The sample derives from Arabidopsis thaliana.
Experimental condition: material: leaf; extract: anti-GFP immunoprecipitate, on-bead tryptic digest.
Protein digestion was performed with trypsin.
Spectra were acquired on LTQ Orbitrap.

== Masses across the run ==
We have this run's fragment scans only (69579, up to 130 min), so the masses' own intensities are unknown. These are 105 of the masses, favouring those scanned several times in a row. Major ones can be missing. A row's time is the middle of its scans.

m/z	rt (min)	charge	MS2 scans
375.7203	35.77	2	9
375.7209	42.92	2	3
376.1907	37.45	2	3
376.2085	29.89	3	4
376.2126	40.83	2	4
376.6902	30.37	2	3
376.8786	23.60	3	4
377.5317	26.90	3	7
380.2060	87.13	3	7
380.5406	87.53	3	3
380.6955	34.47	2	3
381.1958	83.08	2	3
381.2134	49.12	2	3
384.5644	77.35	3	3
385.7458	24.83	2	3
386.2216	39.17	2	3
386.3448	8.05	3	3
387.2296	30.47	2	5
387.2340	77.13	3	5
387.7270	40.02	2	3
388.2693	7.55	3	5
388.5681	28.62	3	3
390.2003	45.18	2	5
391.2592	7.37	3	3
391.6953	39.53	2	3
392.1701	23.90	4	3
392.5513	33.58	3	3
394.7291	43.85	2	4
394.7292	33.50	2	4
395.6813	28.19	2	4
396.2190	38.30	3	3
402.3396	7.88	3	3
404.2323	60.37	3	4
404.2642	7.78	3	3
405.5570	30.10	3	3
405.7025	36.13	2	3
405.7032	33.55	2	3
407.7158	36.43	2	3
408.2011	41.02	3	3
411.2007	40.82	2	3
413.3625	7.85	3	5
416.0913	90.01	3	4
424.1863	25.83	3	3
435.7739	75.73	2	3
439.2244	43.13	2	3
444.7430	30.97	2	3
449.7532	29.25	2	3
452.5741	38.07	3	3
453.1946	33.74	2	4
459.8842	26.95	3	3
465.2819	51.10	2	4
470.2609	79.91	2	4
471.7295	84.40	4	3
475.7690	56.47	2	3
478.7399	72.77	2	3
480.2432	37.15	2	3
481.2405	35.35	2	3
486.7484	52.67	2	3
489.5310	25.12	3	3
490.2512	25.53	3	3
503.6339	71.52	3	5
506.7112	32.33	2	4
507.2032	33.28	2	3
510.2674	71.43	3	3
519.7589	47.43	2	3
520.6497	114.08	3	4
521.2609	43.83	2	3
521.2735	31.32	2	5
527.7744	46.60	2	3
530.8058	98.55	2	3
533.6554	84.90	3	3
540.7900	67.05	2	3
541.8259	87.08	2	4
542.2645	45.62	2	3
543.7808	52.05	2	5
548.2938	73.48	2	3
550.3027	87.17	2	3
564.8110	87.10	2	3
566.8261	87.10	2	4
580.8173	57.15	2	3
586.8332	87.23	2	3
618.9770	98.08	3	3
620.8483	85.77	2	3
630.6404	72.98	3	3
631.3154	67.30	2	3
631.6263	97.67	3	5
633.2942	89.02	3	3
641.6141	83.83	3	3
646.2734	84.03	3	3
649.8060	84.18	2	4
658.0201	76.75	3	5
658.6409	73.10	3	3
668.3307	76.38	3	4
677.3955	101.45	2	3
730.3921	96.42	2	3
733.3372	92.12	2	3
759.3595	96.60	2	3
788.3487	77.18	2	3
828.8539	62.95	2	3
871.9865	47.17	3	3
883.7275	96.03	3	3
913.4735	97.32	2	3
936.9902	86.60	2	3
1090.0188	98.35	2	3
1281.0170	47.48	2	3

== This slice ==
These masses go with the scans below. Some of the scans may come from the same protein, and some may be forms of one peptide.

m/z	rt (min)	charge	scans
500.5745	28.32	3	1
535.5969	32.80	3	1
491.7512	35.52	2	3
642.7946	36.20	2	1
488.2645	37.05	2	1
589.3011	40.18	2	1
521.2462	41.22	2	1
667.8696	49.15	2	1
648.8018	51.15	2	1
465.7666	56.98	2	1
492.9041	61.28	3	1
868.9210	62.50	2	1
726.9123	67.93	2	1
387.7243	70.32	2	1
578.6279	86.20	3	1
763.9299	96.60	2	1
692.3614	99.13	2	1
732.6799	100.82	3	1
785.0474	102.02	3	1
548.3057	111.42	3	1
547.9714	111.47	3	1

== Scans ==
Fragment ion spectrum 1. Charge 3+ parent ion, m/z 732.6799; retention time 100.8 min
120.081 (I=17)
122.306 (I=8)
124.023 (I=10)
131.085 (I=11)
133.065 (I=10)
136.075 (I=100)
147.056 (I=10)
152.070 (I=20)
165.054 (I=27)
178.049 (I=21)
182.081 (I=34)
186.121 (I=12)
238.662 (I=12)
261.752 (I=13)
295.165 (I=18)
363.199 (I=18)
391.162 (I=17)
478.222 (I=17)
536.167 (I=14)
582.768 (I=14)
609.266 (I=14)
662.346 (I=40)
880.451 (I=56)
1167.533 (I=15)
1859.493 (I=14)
Best hit: DEGSM(+15.99)PIQNTNLFAALDTSR - 0.90
Peak assignments:
120.081 (I=17) Imm-F
122.306 (I=8) unassigned
124.023 (I=10) unassigned
131.085 (I=11) unassigned
133.065 (I=10) unassigned
136.075 (I=100) unassigned
147.056 (I=10) unassigned
152.070 (I=20) unassigned
165.054 (I=27) unassigned
178.049 (I=21) unassigned
182.081 (I=34) unassigned
186.121 (I=12) unassigned
238.662 (I=12) unassigned
261.752 (I=13) unassigned
295.165 (I=18) unassigned
363.199 (I=18) y3
391.162 (I=17) unassigned
478.222 (I=17) y4
536.167 (I=14) b5
582.768 (I=14) unassigned
609.266 (I=14) unassigned
662.346 (I=40) y6
880.451 (I=56) y8
1167.533 (I=15) unassigned
1859.493 (I=14) unassigned

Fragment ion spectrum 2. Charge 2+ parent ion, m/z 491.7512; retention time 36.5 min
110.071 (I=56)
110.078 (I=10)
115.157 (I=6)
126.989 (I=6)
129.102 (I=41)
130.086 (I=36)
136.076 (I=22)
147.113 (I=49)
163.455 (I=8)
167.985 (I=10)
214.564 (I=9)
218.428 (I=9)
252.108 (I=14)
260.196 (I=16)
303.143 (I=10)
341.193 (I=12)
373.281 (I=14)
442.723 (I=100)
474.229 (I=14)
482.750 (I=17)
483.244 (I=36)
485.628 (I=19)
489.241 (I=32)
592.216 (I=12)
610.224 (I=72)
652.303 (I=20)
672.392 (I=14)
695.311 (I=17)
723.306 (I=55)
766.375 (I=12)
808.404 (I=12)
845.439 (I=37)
Best hit: HNNEDLLK - 0.99
Peak assignments:
110.071 (I=56) Imm-H
110.078 (I=10) unassigned
115.157 (I=6) unassigned
126.989 (I=6) unassigned
129.102 (I=41) y1-H2O
130.086 (I=36) y1-NH3
136.076 (I=22) unassigned
147.113 (I=49) y1
163.455 (I=8) unassigned
167.985 (I=10) unassigned
214.564 (I=9) unassigned
218.428 (I=9) unassigned
252.108 (I=14) b2
260.196 (I=16) y2
303.143 (I=10) unassigned
341.193 (I=12) unassigned
373.281 (I=14) y3
442.723 (I=100) unassigned
474.229 (I=14) unassigned
482.750 (I=17) precursor-H2O²⁺
483.244 (I=36) precursor-NH3²⁺
485.628 (I=19) unassigned
489.241 (I=32) unassigned
592.216 (I=12) b5-H2O
610.224 (I=72) b5
652.303 (I=20) unassigned
672.392 (I=14) unassigned
695.311 (I=17) a6
723.306 (I=55) b6
766.375 (I=12) unassigned
808.404 (I=12) unassigned
845.439 (I=37) y7

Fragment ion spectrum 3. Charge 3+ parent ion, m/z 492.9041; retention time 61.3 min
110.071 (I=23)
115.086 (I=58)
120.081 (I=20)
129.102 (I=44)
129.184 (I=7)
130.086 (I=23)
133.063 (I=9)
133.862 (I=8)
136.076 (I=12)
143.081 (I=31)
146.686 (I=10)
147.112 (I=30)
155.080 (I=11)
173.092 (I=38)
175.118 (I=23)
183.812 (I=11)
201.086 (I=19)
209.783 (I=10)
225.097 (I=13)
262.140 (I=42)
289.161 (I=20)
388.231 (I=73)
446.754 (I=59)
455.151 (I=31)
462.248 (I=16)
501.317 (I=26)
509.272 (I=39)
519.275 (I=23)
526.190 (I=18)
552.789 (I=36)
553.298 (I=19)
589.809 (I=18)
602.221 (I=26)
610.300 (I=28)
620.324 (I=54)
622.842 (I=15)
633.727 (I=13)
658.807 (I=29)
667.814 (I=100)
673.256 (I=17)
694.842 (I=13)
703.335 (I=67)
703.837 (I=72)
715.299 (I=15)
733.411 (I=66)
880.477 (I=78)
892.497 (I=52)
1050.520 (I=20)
Best hit: AADDSHFLTGSLDK - 0.99
Peak assignments:
110.071 (I=23) Imm-H
115.086 (I=58) a2
120.081 (I=20) Imm-F
129.102 (I=44) y1-H2O
129.184 (I=7) unassigned
130.086 (I=23) y1-NH3
133.063 (I=9) unassigned
133.862 (I=8) unassigned
136.076 (I=12) unassigned
143.081 (I=31) b2
146.686 (I=10) unassigned
147.112 (I=30) y1
155.080 (I=11) unassigned
173.092 (I=38) unassigned
175.118 (I=23) unassigned
183.812 (I=11) unassigned
201.086 (I=19) unassigned
209.783 (I=10) unassigned
225.097 (I=13) internal SH
262.140 (I=42) y2
289.161 (I=20) unassigned
388.231 (I=73) unassigned
446.754 (I=59) unassigned
455.151 (I=31) internal DDSH
462.248 (I=16) unassigned
501.317 (I=26) unassigned
509.272 (I=39) y9²⁺
519.275 (I=23) y5
526.190 (I=18) unassigned
552.789 (I=36) y10²⁺
553.298 (I=19) unassigned
589.809 (I=18) unassigned
602.221 (I=26) unassigned
610.300 (I=28) y11²⁺
620.324 (I=54) y6
622.842 (I=15) unassigned
633.727 (I=13) unassigned
658.807 (I=29) y12-H2O²⁺
667.814 (I=100) y12²⁺
673.256 (I=17) unassigned
694.842 (I=13) unassigned
703.335 (I=67) y13²⁺
703.837 (I=72) y13²⁺+i
715.299 (I=15) unassigned
733.411 (I=66) y7
880.477 (I=78) y8
892.497 (I=52) unassigned
1050.520 (I=20) unassigned

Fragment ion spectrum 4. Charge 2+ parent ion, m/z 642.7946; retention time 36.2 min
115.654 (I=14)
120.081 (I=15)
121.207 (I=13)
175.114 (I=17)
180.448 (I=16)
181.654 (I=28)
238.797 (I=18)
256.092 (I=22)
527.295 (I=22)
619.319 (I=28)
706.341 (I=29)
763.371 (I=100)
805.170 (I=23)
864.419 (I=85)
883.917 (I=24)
Best hit: ASDFTGSATSNAR - 0.90
Peak assignments:
115.654 (I=14) unassigned
120.081 (I=15) Imm-F
121.207 (I=13) unassigned
175.114 (I=17) unassigned
180.448 (I=16) unassigned
181.654 (I=28) unassigned
238.797 (I=18) unassigned
256.092 (I=22) b3-H2O
527.295 (I=22) unassigned
619.319 (I=28) y6
706.341 (I=29) y7
763.371 (I=100) y8
805.170 (I=23) unassigned
864.419 (I=85) y9
883.917 (I=24) unassigned

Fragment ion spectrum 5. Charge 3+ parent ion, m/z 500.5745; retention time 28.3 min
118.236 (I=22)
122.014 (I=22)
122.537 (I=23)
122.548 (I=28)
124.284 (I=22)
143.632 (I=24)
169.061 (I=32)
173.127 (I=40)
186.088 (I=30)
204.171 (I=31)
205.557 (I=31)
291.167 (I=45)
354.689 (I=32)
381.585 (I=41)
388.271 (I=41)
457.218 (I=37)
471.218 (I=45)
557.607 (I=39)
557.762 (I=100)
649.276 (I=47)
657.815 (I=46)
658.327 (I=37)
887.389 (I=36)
Best hit: ANTVVQTHNEDSGK - 0.90
Peak assignments:
118.236 (I=22) unassigned
122.014 (I=22) unassigned
122.537 (I=23) unassigned
122.548 (I=28) unassigned
124.284 (I=22) unassigned
143.632 (I=24) unassigned
169.061 (I=32) b2-NH3
173.127 (I=40) unassigned
186.088 (I=30) b2
204.171 (I=31) unassigned
205.557 (I=31) unassigned
291.167 (I=45) y3
354.689 (I=32) unassigned
381.585 (I=41) unassigned
388.271 (I=41) unassigned
457.218 (I=37) unassigned
471.218 (I=45) unassigned
557.607 (I=39) unassigned
557.762 (I=100) y10²⁺
649.276 (I=47) y6
657.815 (I=46) y12²⁺
658.327 (I=37) unassigned
887.389 (I=36) y8

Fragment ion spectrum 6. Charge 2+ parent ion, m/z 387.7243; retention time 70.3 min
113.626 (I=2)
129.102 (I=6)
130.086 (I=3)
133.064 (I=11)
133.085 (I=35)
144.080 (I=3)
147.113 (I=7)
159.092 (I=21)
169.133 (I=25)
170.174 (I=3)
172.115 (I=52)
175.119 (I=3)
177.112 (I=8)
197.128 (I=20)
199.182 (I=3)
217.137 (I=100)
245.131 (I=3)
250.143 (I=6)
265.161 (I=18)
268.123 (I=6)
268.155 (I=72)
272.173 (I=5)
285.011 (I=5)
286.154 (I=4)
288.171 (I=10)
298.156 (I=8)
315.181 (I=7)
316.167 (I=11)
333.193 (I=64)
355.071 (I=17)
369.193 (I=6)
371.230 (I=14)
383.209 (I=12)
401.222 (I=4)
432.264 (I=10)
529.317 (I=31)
Best hit: none found

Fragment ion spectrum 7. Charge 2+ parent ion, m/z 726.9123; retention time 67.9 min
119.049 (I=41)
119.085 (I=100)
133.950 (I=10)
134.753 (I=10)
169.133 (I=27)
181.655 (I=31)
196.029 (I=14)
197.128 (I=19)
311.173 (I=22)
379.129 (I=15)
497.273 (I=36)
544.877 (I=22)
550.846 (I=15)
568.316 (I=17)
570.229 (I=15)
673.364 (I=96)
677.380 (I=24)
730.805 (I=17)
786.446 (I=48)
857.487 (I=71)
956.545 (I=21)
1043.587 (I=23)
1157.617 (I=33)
Best hit: VPVNSVAIPSNVTR - 0.99
Peak assignments:
119.049 (I=41) unassigned
119.085 (I=100) unassigned
133.950 (I=10) unassigned
134.753 (I=10) unassigned
169.133 (I=27) a2
181.655 (I=31) unassigned
196.029 (I=14) unassigned
197.128 (I=19) b2
311.173 (I=22) internal PVN
379.129 (I=15) unassigned
497.273 (I=36) b5
544.877 (I=22) unassigned
550.846 (I=15) unassigned
568.316 (I=17) unassigned
570.229 (I=15) unassigned
673.364 (I=96) y6
677.380 (I=24) y13²⁺
730.805 (I=17) unassigned
786.446 (I=48) y7
857.487 (I=71) y8
956.545 (I=21) y9
1043.587 (I=23) y10
1157.617 (I=33) y11

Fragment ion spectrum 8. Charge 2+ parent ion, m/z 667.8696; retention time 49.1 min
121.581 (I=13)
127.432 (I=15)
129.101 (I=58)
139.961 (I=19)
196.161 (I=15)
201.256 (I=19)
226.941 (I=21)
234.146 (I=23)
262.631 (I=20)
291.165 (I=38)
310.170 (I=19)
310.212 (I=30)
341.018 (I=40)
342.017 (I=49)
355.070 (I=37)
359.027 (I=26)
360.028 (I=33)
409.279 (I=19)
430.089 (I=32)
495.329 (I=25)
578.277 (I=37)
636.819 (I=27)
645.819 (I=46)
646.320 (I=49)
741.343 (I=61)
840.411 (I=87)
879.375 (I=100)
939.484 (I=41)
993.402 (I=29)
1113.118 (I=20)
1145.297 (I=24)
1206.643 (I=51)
Best hit: KGPLVVYGTEGSK - 0.99
Peak assignments:
121.581 (I=13) unassigned
127.432 (I=15) unassigned
129.101 (I=58) y1-H2O
139.961 (I=19) unassigned
196.161 (I=15) unassigned
201.256 (I=19) unassigned
226.941 (I=21) unassigned
234.146 (I=23) y2
262.631 (I=20) unassigned
291.165 (I=38) y3
310.170 (I=19) unassigned
310.212 (I=30) internal PLV
341.018 (I=40) unassigned
342.017 (I=49) unassigned
355.070 (I=37) unassigned
359.027 (I=26) unassigned
360.028 (I=33) unassigned
409.279 (I=19) internal PLVV
430.089 (I=32) unassigned
495.329 (I=25) b5
578.277 (I=37) y6
636.819 (I=27) unassigned
645.819 (I=46) unassigned
646.320 (I=49) unassigned
741.343 (I=61) y7
840.411 (I=87) y8
879.375 (I=100) unassigned
939.484 (I=41) y9
993.402 (I=29) unassigned
1113.118 (I=20) unassigned
1145.297 (I=24) unassigned
1206.643 (I=51) y12

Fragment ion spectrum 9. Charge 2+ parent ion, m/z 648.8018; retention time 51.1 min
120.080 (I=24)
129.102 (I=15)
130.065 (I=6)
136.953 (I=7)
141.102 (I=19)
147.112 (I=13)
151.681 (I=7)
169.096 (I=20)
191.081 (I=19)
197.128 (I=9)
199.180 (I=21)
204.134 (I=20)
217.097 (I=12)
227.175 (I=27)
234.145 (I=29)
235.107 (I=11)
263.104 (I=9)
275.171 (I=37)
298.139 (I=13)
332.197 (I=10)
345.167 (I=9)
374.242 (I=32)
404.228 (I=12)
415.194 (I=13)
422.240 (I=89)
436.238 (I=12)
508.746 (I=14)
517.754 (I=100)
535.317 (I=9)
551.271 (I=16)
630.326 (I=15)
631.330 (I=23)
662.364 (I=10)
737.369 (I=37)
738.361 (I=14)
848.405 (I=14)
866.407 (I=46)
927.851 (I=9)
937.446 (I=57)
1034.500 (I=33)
Best hit: FDPAESVDSTTK - 0.99
Peak assignments:
120.080 (I=24) Imm-F
129.102 (I=15) y1-H2O
130.065 (I=6) unassigned
136.953 (I=7) unassigned
141.102 (I=19) internal PA-CO
147.112 (I=13) y1
151.681 (I=7) unassigned
169.096 (I=20) internal PA
191.081 (I=19) unassigned
197.128 (I=9) unassigned
199.180 (I=21) unassigned
204.134 (I=20) unassigned
217.097 (I=12) unassigned
227.175 (I=27) unassigned
234.145 (I=29) unassigned
235.107 (I=11) a2
263.104 (I=9) b2
275.171 (I=37) unassigned
298.139 (I=13) internal PAE
332.197 (I=10) unassigned
345.167 (I=9) unassigned
374.242 (I=32) unassigned
404.228 (I=12) unassigned
415.194 (I=13) unassigned
422.240 (I=89) unassigned
436.238 (I=12) y4
508.746 (I=14) y10-H2O²⁺
517.754 (I=100) y10²⁺
535.317 (I=9) unassigned
551.271 (I=16) y5
630.326 (I=15) unassigned
631.330 (I=23) unassigned
662.364 (I=10) unassigned
737.369 (I=37) y7
738.361 (I=14) unassigned
848.405 (I=14) y8-H2O
866.407 (I=46) y8
927.851 (I=9) unassigned
937.446 (I=57) y9
1034.500 (I=33) y10

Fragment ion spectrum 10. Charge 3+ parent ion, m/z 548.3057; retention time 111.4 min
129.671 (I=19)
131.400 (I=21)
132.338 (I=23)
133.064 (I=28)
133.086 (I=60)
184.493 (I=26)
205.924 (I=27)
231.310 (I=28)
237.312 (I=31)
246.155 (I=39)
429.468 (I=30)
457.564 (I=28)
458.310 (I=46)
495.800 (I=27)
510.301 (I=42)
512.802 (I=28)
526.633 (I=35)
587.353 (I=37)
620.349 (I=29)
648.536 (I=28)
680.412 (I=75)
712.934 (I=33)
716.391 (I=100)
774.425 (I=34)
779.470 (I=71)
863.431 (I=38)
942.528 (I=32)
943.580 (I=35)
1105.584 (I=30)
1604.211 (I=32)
Best hit: KPANVVAVM(+15.99)EELVAR with an M+1 precursor - 0.99
Peak assignments:
129.671 (I=19) unassigned
131.400 (I=21) unassigned
132.338 (I=23) unassigned
133.064 (I=28) unassigned
133.086 (I=60) unassigned
184.493 (I=26) unassigned
205.924 (I=27) unassigned
231.310 (I=28) unassigned
237.312 (I=31) unassigned
246.155 (I=39) y2
429.468 (I=30) unassigned
457.564 (I=28) unassigned
458.310 (I=46) y4
495.800 (I=27) unassigned
510.301 (I=42) b5
512.802 (I=28) unassigned
526.633 (I=35) unassigned
587.353 (I=37) y5
620.349 (I=29) unassigned
648.536 (I=28) unassigned
680.412 (I=75) b7
712.934 (I=33) unassigned
716.391 (I=100) y6
774.425 (I=34) unassigned
779.470 (I=71) b8
863.431 (I=38) y7
942.528 (I=32) unassigned
943.580 (I=35) unassigned
1105.584 (I=30) unassigned
1604.211 (I=32) unassigned

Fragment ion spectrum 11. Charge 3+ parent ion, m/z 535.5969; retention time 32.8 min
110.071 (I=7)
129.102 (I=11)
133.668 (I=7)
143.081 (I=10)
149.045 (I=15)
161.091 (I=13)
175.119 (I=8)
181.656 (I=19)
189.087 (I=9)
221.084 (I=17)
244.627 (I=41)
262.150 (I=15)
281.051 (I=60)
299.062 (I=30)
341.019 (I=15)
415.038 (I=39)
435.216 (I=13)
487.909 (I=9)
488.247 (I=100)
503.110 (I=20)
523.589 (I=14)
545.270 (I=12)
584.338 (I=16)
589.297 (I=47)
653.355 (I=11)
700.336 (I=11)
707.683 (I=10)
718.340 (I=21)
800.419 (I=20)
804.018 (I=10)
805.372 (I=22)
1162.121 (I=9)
Best hit: STAKPVSESETPESR - 0.99
Peak assignments:
110.071 (I=7) unassigned
129.102 (I=11) unassigned
133.668 (I=7) unassigned
143.081 (I=10) unassigned
149.045 (I=15) unassigned
161.091 (I=13) a2
175.119 (I=8) y1
181.656 (I=19) unassigned
189.087 (I=9) b2
221.084 (I=17) unassigned
244.627 (I=41) y4²⁺
262.150 (I=15) y2
281.051 (I=60) unassigned
299.062 (I=30) unassigned
341.019 (I=15) unassigned
415.038 (I=39) unassigned
435.216 (I=13) b9-H2O²⁺
487.909 (I=9) unassigned
488.247 (I=100) y4
503.110 (I=20) unassigned
523.589 (I=14) unassigned
545.270 (I=12) unassigned
584.338 (I=16) b6
589.297 (I=47) y5
653.355 (I=11) b7-H2O
700.336 (I=11) y6-H2O
707.683 (I=10) unassigned
718.340 (I=21) y6
800.419 (I=20) b8
804.018 (I=10) unassigned
805.372 (I=22) y7
1162.121 (I=9) unassigned

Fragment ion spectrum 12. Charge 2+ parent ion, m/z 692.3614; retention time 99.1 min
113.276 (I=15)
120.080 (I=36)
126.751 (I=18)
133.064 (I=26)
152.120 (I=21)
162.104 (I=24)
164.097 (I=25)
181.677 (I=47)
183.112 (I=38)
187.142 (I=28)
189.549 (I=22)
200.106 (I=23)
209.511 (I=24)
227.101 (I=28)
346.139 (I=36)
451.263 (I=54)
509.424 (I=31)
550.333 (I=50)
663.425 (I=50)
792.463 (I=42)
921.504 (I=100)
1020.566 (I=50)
Best hit: FSEVEELVYLR - 0.99
Peak assignments:
113.276 (I=15) unassigned
120.080 (I=36) Imm-F
126.751 (I=18) unassigned
133.064 (I=26) unassigned
152.120 (I=21) unassigned
162.104 (I=24) unassigned
164.097 (I=25) unassigned
181.677 (I=47) unassigned
183.112 (I=38) unassigned
187.142 (I=28) unassigned
189.549 (I=22) unassigned
200.106 (I=23) unassigned
209.511 (I=24) unassigned
227.101 (I=28) unassigned
346.139 (I=36) b3-H2O
451.263 (I=54) y3
509.424 (I=31) unassigned
550.333 (I=50) y4
663.425 (I=50) y5
792.463 (I=42) y6
921.504 (I=100) y7
1020.566 (I=50) y8

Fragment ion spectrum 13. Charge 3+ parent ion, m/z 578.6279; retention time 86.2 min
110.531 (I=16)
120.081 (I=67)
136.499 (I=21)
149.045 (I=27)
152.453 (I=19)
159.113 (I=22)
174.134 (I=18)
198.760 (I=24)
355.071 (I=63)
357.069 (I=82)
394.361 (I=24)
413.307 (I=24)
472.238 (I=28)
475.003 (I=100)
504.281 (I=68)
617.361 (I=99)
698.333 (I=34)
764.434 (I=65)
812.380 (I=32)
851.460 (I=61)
Best hit: KLDDPENASFLESIR - 0.99
Peak assignments:
110.531 (I=16) unassigned
120.081 (I=67) Imm-F
136.499 (I=21) unassigned
149.045 (I=27) unassigned
152.453 (I=19) unassigned
159.113 (I=22) unassigned
174.134 (I=18) unassigned
198.760 (I=24) unassigned
355.071 (I=63) unassigned
357.069 (I=82) unassigned
394.361 (I=24) unassigned
413.307 (I=24) unassigned
472.238 (I=28) b4
475.003 (I=100) unassigned
504.281 (I=68) y4
617.361 (I=99) y5
698.333 (I=34) b6
764.434 (I=65) y6
812.380 (I=32) b7
851.460 (I=61) y7

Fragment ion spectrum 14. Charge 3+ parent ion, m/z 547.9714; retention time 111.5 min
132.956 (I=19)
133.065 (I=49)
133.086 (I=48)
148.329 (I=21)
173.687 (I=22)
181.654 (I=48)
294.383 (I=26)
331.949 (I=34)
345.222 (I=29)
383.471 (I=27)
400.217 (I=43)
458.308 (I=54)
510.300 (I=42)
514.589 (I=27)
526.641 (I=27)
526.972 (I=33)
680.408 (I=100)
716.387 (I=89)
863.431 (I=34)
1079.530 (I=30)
Best hit: KPANVVAVM(+15.99)EELVAR - 0.90
Peak assignments:
132.956 (I=19) unassigned
133.065 (I=49) unassigned
133.086 (I=48) unassigned
148.329 (I=21) unassigned
173.687 (I=22) unassigned
181.654 (I=48) unassigned
294.383 (I=26) unassigned
331.949 (I=34) unassigned
345.222 (I=29) y3
383.471 (I=27) unassigned
400.217 (I=43) unassigned
458.308 (I=54) y4
510.300 (I=42) b5
514.589 (I=27) unassigned
526.641 (I=27) unassigned
526.972 (I=33) unassigned
680.408 (I=100) b7
716.387 (I=89) y6
863.431 (I=34) y7
1079.530 (I=30) unassigned

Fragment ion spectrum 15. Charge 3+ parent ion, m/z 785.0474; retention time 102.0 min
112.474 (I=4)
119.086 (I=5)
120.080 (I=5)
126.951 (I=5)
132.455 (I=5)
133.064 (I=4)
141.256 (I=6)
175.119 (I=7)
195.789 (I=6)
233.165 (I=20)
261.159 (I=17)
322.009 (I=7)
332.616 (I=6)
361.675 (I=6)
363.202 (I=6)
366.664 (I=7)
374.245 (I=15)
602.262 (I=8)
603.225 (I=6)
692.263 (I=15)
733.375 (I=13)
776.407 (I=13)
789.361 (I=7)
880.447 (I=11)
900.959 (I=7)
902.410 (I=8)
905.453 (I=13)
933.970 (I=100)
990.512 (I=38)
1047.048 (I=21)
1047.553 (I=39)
Best hit: RDEGSM(+15.99)PIQNTNLFAALDTSR with an M+1 precursor - 0.90
Peak assignments:
112.474 (I=4) unassigned
119.086 (I=5) unassigned
120.080 (I=5) Imm-F
126.951 (I=5) unassigned
132.455 (I=5) unassigned
133.064 (I=4) unassigned
141.256 (I=6) unassigned
175.119 (I=7) y1
195.789 (I=6) unassigned
233.165 (I=20) unassigned
261.159 (I=17) unassigned
322.009 (I=7) unassigned
332.616 (I=6) unassigned
361.675 (I=6) unassigned
363.202 (I=6) y3
366.664 (I=7) unassigned
374.245 (I=15) unassigned
602.262 (I=8) unassigned
603.225 (I=6) unassigned
692.263 (I=15) b6
733.375 (I=13) y7
776.407 (I=13) unassigned
789.361 (I=7) unassigned
880.447 (I=11) y8
900.959 (I=7) unassigned
902.410 (I=8) b8
905.453 (I=13) unassigned
933.970 (I=100) unassigned
990.512 (I=38) unassigned
1047.048 (I=21) unassigned
1047.553 (I=39) unassigned

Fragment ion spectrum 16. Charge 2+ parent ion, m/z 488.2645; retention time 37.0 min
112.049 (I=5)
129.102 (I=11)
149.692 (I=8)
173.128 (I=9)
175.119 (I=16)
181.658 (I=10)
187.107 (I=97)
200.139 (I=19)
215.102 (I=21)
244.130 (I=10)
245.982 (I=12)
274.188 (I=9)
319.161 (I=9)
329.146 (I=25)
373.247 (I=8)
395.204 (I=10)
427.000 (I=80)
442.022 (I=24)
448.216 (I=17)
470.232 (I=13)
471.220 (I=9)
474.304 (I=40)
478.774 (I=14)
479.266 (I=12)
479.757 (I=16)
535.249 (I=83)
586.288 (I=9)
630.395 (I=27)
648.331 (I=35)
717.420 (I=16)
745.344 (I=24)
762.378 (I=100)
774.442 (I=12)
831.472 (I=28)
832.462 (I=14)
Best hit: GSGGSGVTVVR - 0.99
Peak assignments:
112.049 (I=5) unassigned
129.102 (I=11) unassigned
149.692 (I=8) unassigned
173.128 (I=9) unassigned
175.119 (I=16) y1
181.658 (I=10) unassigned
187.107 (I=97) unassigned
200.139 (I=19) unassigned
215.102 (I=21) unassigned
244.130 (I=10) internal SGV
245.982 (I=12) unassigned
274.188 (I=9) y2
319.161 (I=9) unassigned
329.146 (I=25) unassigned
373.247 (I=8) unassigned
395.204 (I=10) unassigned
427.000 (I=80) unassigned
442.022 (I=24) unassigned
448.216 (I=17) unassigned
470.232 (I=13) unassigned
471.220 (I=9) unassigned
474.304 (I=40) y4
478.774 (I=14) unassigned
479.266 (I=12) unassigned
479.757 (I=16) unassigned
535.249 (I=83) unassigned
586.288 (I=9) unassigned
630.395 (I=27) y6
648.331 (I=35) unassigned
717.420 (I=16) y7
745.344 (I=24) unassigned
762.378 (I=100) unassigned
774.442 (I=12) y8
831.472 (I=28) y9
832.462 (I=14) unassigned
Likely also present: DVNLSSGER [z=2] - b2 = 215.102, b3 = 329.146, y4 = 448.216, y5 = 535.249, y6 = 648.331, y7 = 762.378

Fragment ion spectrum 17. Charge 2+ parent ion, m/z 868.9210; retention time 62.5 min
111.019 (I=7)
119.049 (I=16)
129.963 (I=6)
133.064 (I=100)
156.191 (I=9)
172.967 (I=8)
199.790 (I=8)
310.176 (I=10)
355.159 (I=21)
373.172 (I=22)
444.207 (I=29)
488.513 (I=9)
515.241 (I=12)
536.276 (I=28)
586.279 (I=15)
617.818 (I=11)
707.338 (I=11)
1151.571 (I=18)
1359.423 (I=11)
Best hit: (+42.01)-ATTGAAATTEIGNPEYK - 0.90
Peak assignments:
111.019 (I=7) unassigned
119.049 (I=16) unassigned
129.963 (I=6) unassigned
133.064 (I=100) unassigned
156.191 (I=9) unassigned
172.967 (I=8) unassigned
199.790 (I=8) unassigned
310.176 (I=10) y2
355.159 (I=21) b4-H2O
373.172 (I=22) b4
444.207 (I=29) b5
488.513 (I=9) unassigned
515.241 (I=12) b6
536.276 (I=28) y4
586.279 (I=15) b7
617.818 (I=11) unassigned
707.338 (I=11) y6
1151.571 (I=18) y10
1359.423 (I=11) unassigned

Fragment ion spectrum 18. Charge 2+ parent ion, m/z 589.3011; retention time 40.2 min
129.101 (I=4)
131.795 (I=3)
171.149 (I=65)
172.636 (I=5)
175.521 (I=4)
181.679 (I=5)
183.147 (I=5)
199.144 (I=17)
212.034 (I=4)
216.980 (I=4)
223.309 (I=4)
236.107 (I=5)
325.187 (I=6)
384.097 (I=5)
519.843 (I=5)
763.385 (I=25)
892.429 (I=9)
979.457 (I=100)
Best hit: VVSETSDELAK - 0.90
Peak assignments:
129.101 (I=4) y1-H2O
131.795 (I=3) unassigned
171.149 (I=65) a2
172.636 (I=5) unassigned
175.521 (I=4) unassigned
181.679 (I=5) unassigned
183.147 (I=5) unassigned
199.144 (I=17) b2
212.034 (I=4) unassigned
216.980 (I=4) unassigned
223.309 (I=4) unassigned
236.107 (I=5) unassigned
325.187 (I=6) unassigned
384.097 (I=5) unassigned
519.843 (I=5) unassigned
763.385 (I=25) y7
892.429 (I=9) y8
979.457 (I=100) y9

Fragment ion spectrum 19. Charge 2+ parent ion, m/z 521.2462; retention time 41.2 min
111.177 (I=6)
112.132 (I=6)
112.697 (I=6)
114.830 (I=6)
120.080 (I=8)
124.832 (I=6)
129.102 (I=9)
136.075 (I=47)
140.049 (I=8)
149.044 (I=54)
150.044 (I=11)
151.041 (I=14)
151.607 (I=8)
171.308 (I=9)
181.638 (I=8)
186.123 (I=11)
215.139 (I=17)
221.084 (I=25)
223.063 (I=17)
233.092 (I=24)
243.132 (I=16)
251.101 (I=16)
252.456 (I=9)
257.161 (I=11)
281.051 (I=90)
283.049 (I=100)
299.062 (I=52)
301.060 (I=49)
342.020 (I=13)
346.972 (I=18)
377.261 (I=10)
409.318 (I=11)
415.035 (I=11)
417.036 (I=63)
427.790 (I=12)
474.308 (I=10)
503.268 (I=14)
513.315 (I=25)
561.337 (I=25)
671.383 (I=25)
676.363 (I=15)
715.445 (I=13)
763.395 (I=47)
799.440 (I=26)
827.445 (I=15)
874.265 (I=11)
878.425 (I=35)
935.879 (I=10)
Best hit: YDSDSSLVR - 0.99
Peak assignments:
111.177 (I=6) unassigned
112.132 (I=6) unassigned
112.697 (I=6) unassigned
114.830 (I=6) unassigned
120.080 (I=8) unassigned
124.832 (I=6) unassigned
129.102 (I=9) unassigned
136.075 (I=47) Imm-Y
140.049 (I=8) unassigned
149.044 (I=54) unassigned
150.044 (I=11) unassigned
151.041 (I=14) unassigned
151.607 (I=8) unassigned
171.308 (I=9) unassigned
181.638 (I=8) unassigned
186.123 (I=11) unassigned
215.139 (I=17) unassigned
221.084 (I=25) unassigned
223.063 (I=17) unassigned
233.092 (I=24) unassigned
243.132 (I=16) unassigned
251.101 (I=16) a2
252.456 (I=9) unassigned
257.161 (I=11) y2-NH3
281.051 (I=90) unassigned
283.049 (I=100) unassigned
299.062 (I=52) unassigned
301.060 (I=49) unassigned
342.020 (I=13) unassigned
346.972 (I=18) unassigned
377.261 (I=10) unassigned
409.318 (I=11) unassigned
415.035 (I=11) unassigned
417.036 (I=63) unassigned
427.790 (I=12) unassigned
474.308 (I=10) y4
503.268 (I=14) unassigned
513.315 (I=25) unassigned
561.337 (I=25) y5
671.383 (I=25) unassigned
676.363 (I=15) y6
715.445 (I=13) unassigned
763.395 (I=47) y7
799.440 (I=26) unassigned
827.445 (I=15) unassigned
874.265 (I=11) unassigned
878.425 (I=35) y8
935.879 (I=10) unassigned

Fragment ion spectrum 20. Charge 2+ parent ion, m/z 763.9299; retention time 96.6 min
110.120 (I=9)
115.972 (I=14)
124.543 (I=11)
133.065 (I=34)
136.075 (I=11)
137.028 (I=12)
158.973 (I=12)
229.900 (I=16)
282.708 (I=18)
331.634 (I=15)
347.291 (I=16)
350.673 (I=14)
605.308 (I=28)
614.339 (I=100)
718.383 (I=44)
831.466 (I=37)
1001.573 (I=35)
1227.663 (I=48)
Best hit: VSLPEGLLLQSQSR - 0.90
Peak assignments:
110.120 (I=9) unassigned
115.972 (I=14) unassigned
124.543 (I=11) unassigned
133.065 (I=34) unassigned
136.075 (I=11) unassigned
137.028 (I=12) unassigned
158.973 (I=12) unassigned
229.900 (I=16) unassigned
282.708 (I=18) unassigned
331.634 (I=15) unassigned
347.291 (I=16) unassigned
350.673 (I=14) unassigned
605.308 (I=28) y5
614.339 (I=100) y11²⁺
718.383 (I=44) y6
831.466 (I=37) y7
1001.573 (I=35) y9
1227.663 (I=48) y11

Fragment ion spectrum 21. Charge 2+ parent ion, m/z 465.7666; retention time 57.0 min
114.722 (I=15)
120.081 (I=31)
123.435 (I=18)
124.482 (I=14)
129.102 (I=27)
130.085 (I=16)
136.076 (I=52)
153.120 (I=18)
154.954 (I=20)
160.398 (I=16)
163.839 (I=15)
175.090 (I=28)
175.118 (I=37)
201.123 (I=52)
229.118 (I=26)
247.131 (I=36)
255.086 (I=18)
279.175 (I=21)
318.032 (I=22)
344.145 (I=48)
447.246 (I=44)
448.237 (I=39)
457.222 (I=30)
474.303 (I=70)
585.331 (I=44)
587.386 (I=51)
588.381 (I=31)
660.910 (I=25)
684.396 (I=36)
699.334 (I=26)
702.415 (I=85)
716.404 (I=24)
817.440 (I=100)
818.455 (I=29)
Best hit: IDDIVTVR - 0.99
Peak assignments:
114.722 (I=15) unassigned
120.081 (I=31) unassigned
123.435 (I=18) unassigned
124.482 (I=14) unassigned
129.102 (I=27) unassigned
130.085 (I=16) unassigned
136.076 (I=52) unassigned
153.120 (I=18) unassigned
154.954 (I=20) unassigned
160.398 (I=16) unassigned
163.839 (I=15) unassigned
175.090 (I=28) unassigned
175.118 (I=37) y1
201.123 (I=52) a2
229.118 (I=26) b2
247.131 (I=36) unassigned
255.086 (I=18) unassigned
279.175 (I=21) unassigned
318.032 (I=22) unassigned
344.145 (I=48) b3
447.246 (I=44) unassigned
448.237 (I=39) unassigned
457.222 (I=30) unassigned
474.303 (I=70) y4
585.331 (I=44) unassigned
587.386 (I=51) y5
588.381 (I=31) unassigned
660.910 (I=25) unassigned
684.396 (I=36) y6-H2O
699.334 (I=26) unassigned
702.415 (I=85) y6
716.404 (I=24) unassigned
817.440 (I=100) y7
818.455 (I=29) unassigned

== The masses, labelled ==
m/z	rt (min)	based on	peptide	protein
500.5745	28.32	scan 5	ANTVVQTHNEDSGK	VLRF1 domain-containing protein (A0A178WFV1)
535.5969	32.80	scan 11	STAKPVSESETPESR	SWA1
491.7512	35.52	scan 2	HNNEDLLK	CHUP1
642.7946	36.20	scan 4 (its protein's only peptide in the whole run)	ASDFTGSATSNAR	Dilute domain-containing protein (A0A5S9X6U6) (rests on one peptide)
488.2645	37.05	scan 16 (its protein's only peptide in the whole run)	GSGGSGVTVVR	RLT2 (rests on one peptide)
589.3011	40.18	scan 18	VVSETSDELAK	a variant or close relative of LHCB5
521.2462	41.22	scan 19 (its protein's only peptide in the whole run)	YDSDSSLVR	WDR55 (rests on one peptide)
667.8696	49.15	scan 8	KGPLVVYGTEGSK	RPL4A
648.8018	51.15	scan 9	FDPAESVDSTTK	WDR12
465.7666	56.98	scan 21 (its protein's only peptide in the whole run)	IDDIVTVR	CCT4 (rests on one peptide)
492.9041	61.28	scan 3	AADDSHFLTGSLDK	TIF3I1
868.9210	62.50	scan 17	(+42.01)-ATTGAAATTEIGNPEYK	VLRF1 domain-containing protein (A0A178WFV1)
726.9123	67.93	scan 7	VPVNSVAIPSNVTR	WDR12
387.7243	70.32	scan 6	unassigned	-
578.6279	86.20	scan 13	KLDDPENASFLESIR	PUX4
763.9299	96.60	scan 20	VSLPEGLLLQSQSR	At2g42690
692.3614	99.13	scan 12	FSEVEELVYLR	CHUP1
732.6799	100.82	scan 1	DEGSM(+15.99)PIQNTNLFAALDTSR	F4D11.190
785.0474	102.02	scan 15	RDEGSM(+15.99)PIQNTNLFAALDTSR with an M+1 precursor	F4D11.190
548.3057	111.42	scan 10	KPANVVAVM(+15.99)EELVAR with an M+1 precursor	SWA1
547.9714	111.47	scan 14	KPANVVAVM(+15.99)EELVAR	SWA1

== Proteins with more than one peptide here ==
- Scans 1 and 15: 2 peptides of Uncharacterized protein AT4g32610 (F4D11.190, O65538). These scans cover residues 8-28 of its 557 residues.
- Scans 2 and 12: 2 peptides of Protein CHUP1, chloroplastic (CHUP1, Q9LI74). These scans cover residues 325-332 and 342-352 of its 1004 residues.
- Scans 5 and 17: 2 peptides of VLRF1 domain-containing protein (At1g01930, A0A178WFV1). These scans cover residues 2-18 and 375-388 of its 580 residues.
- Scans 7 and 9: 2 peptides of Ribosome biogenesis protein WDR12 homolog (WDR12, Q9LF27). These scans cover residues 26-39 and 183-194 of its 433 residues.
- Scans 10, 11 and 14: 2 peptides of Protein SLOW WALKER 1 (SWA1, O82266). These scans cover residues 24-38 and 422-436 of its 530 residues.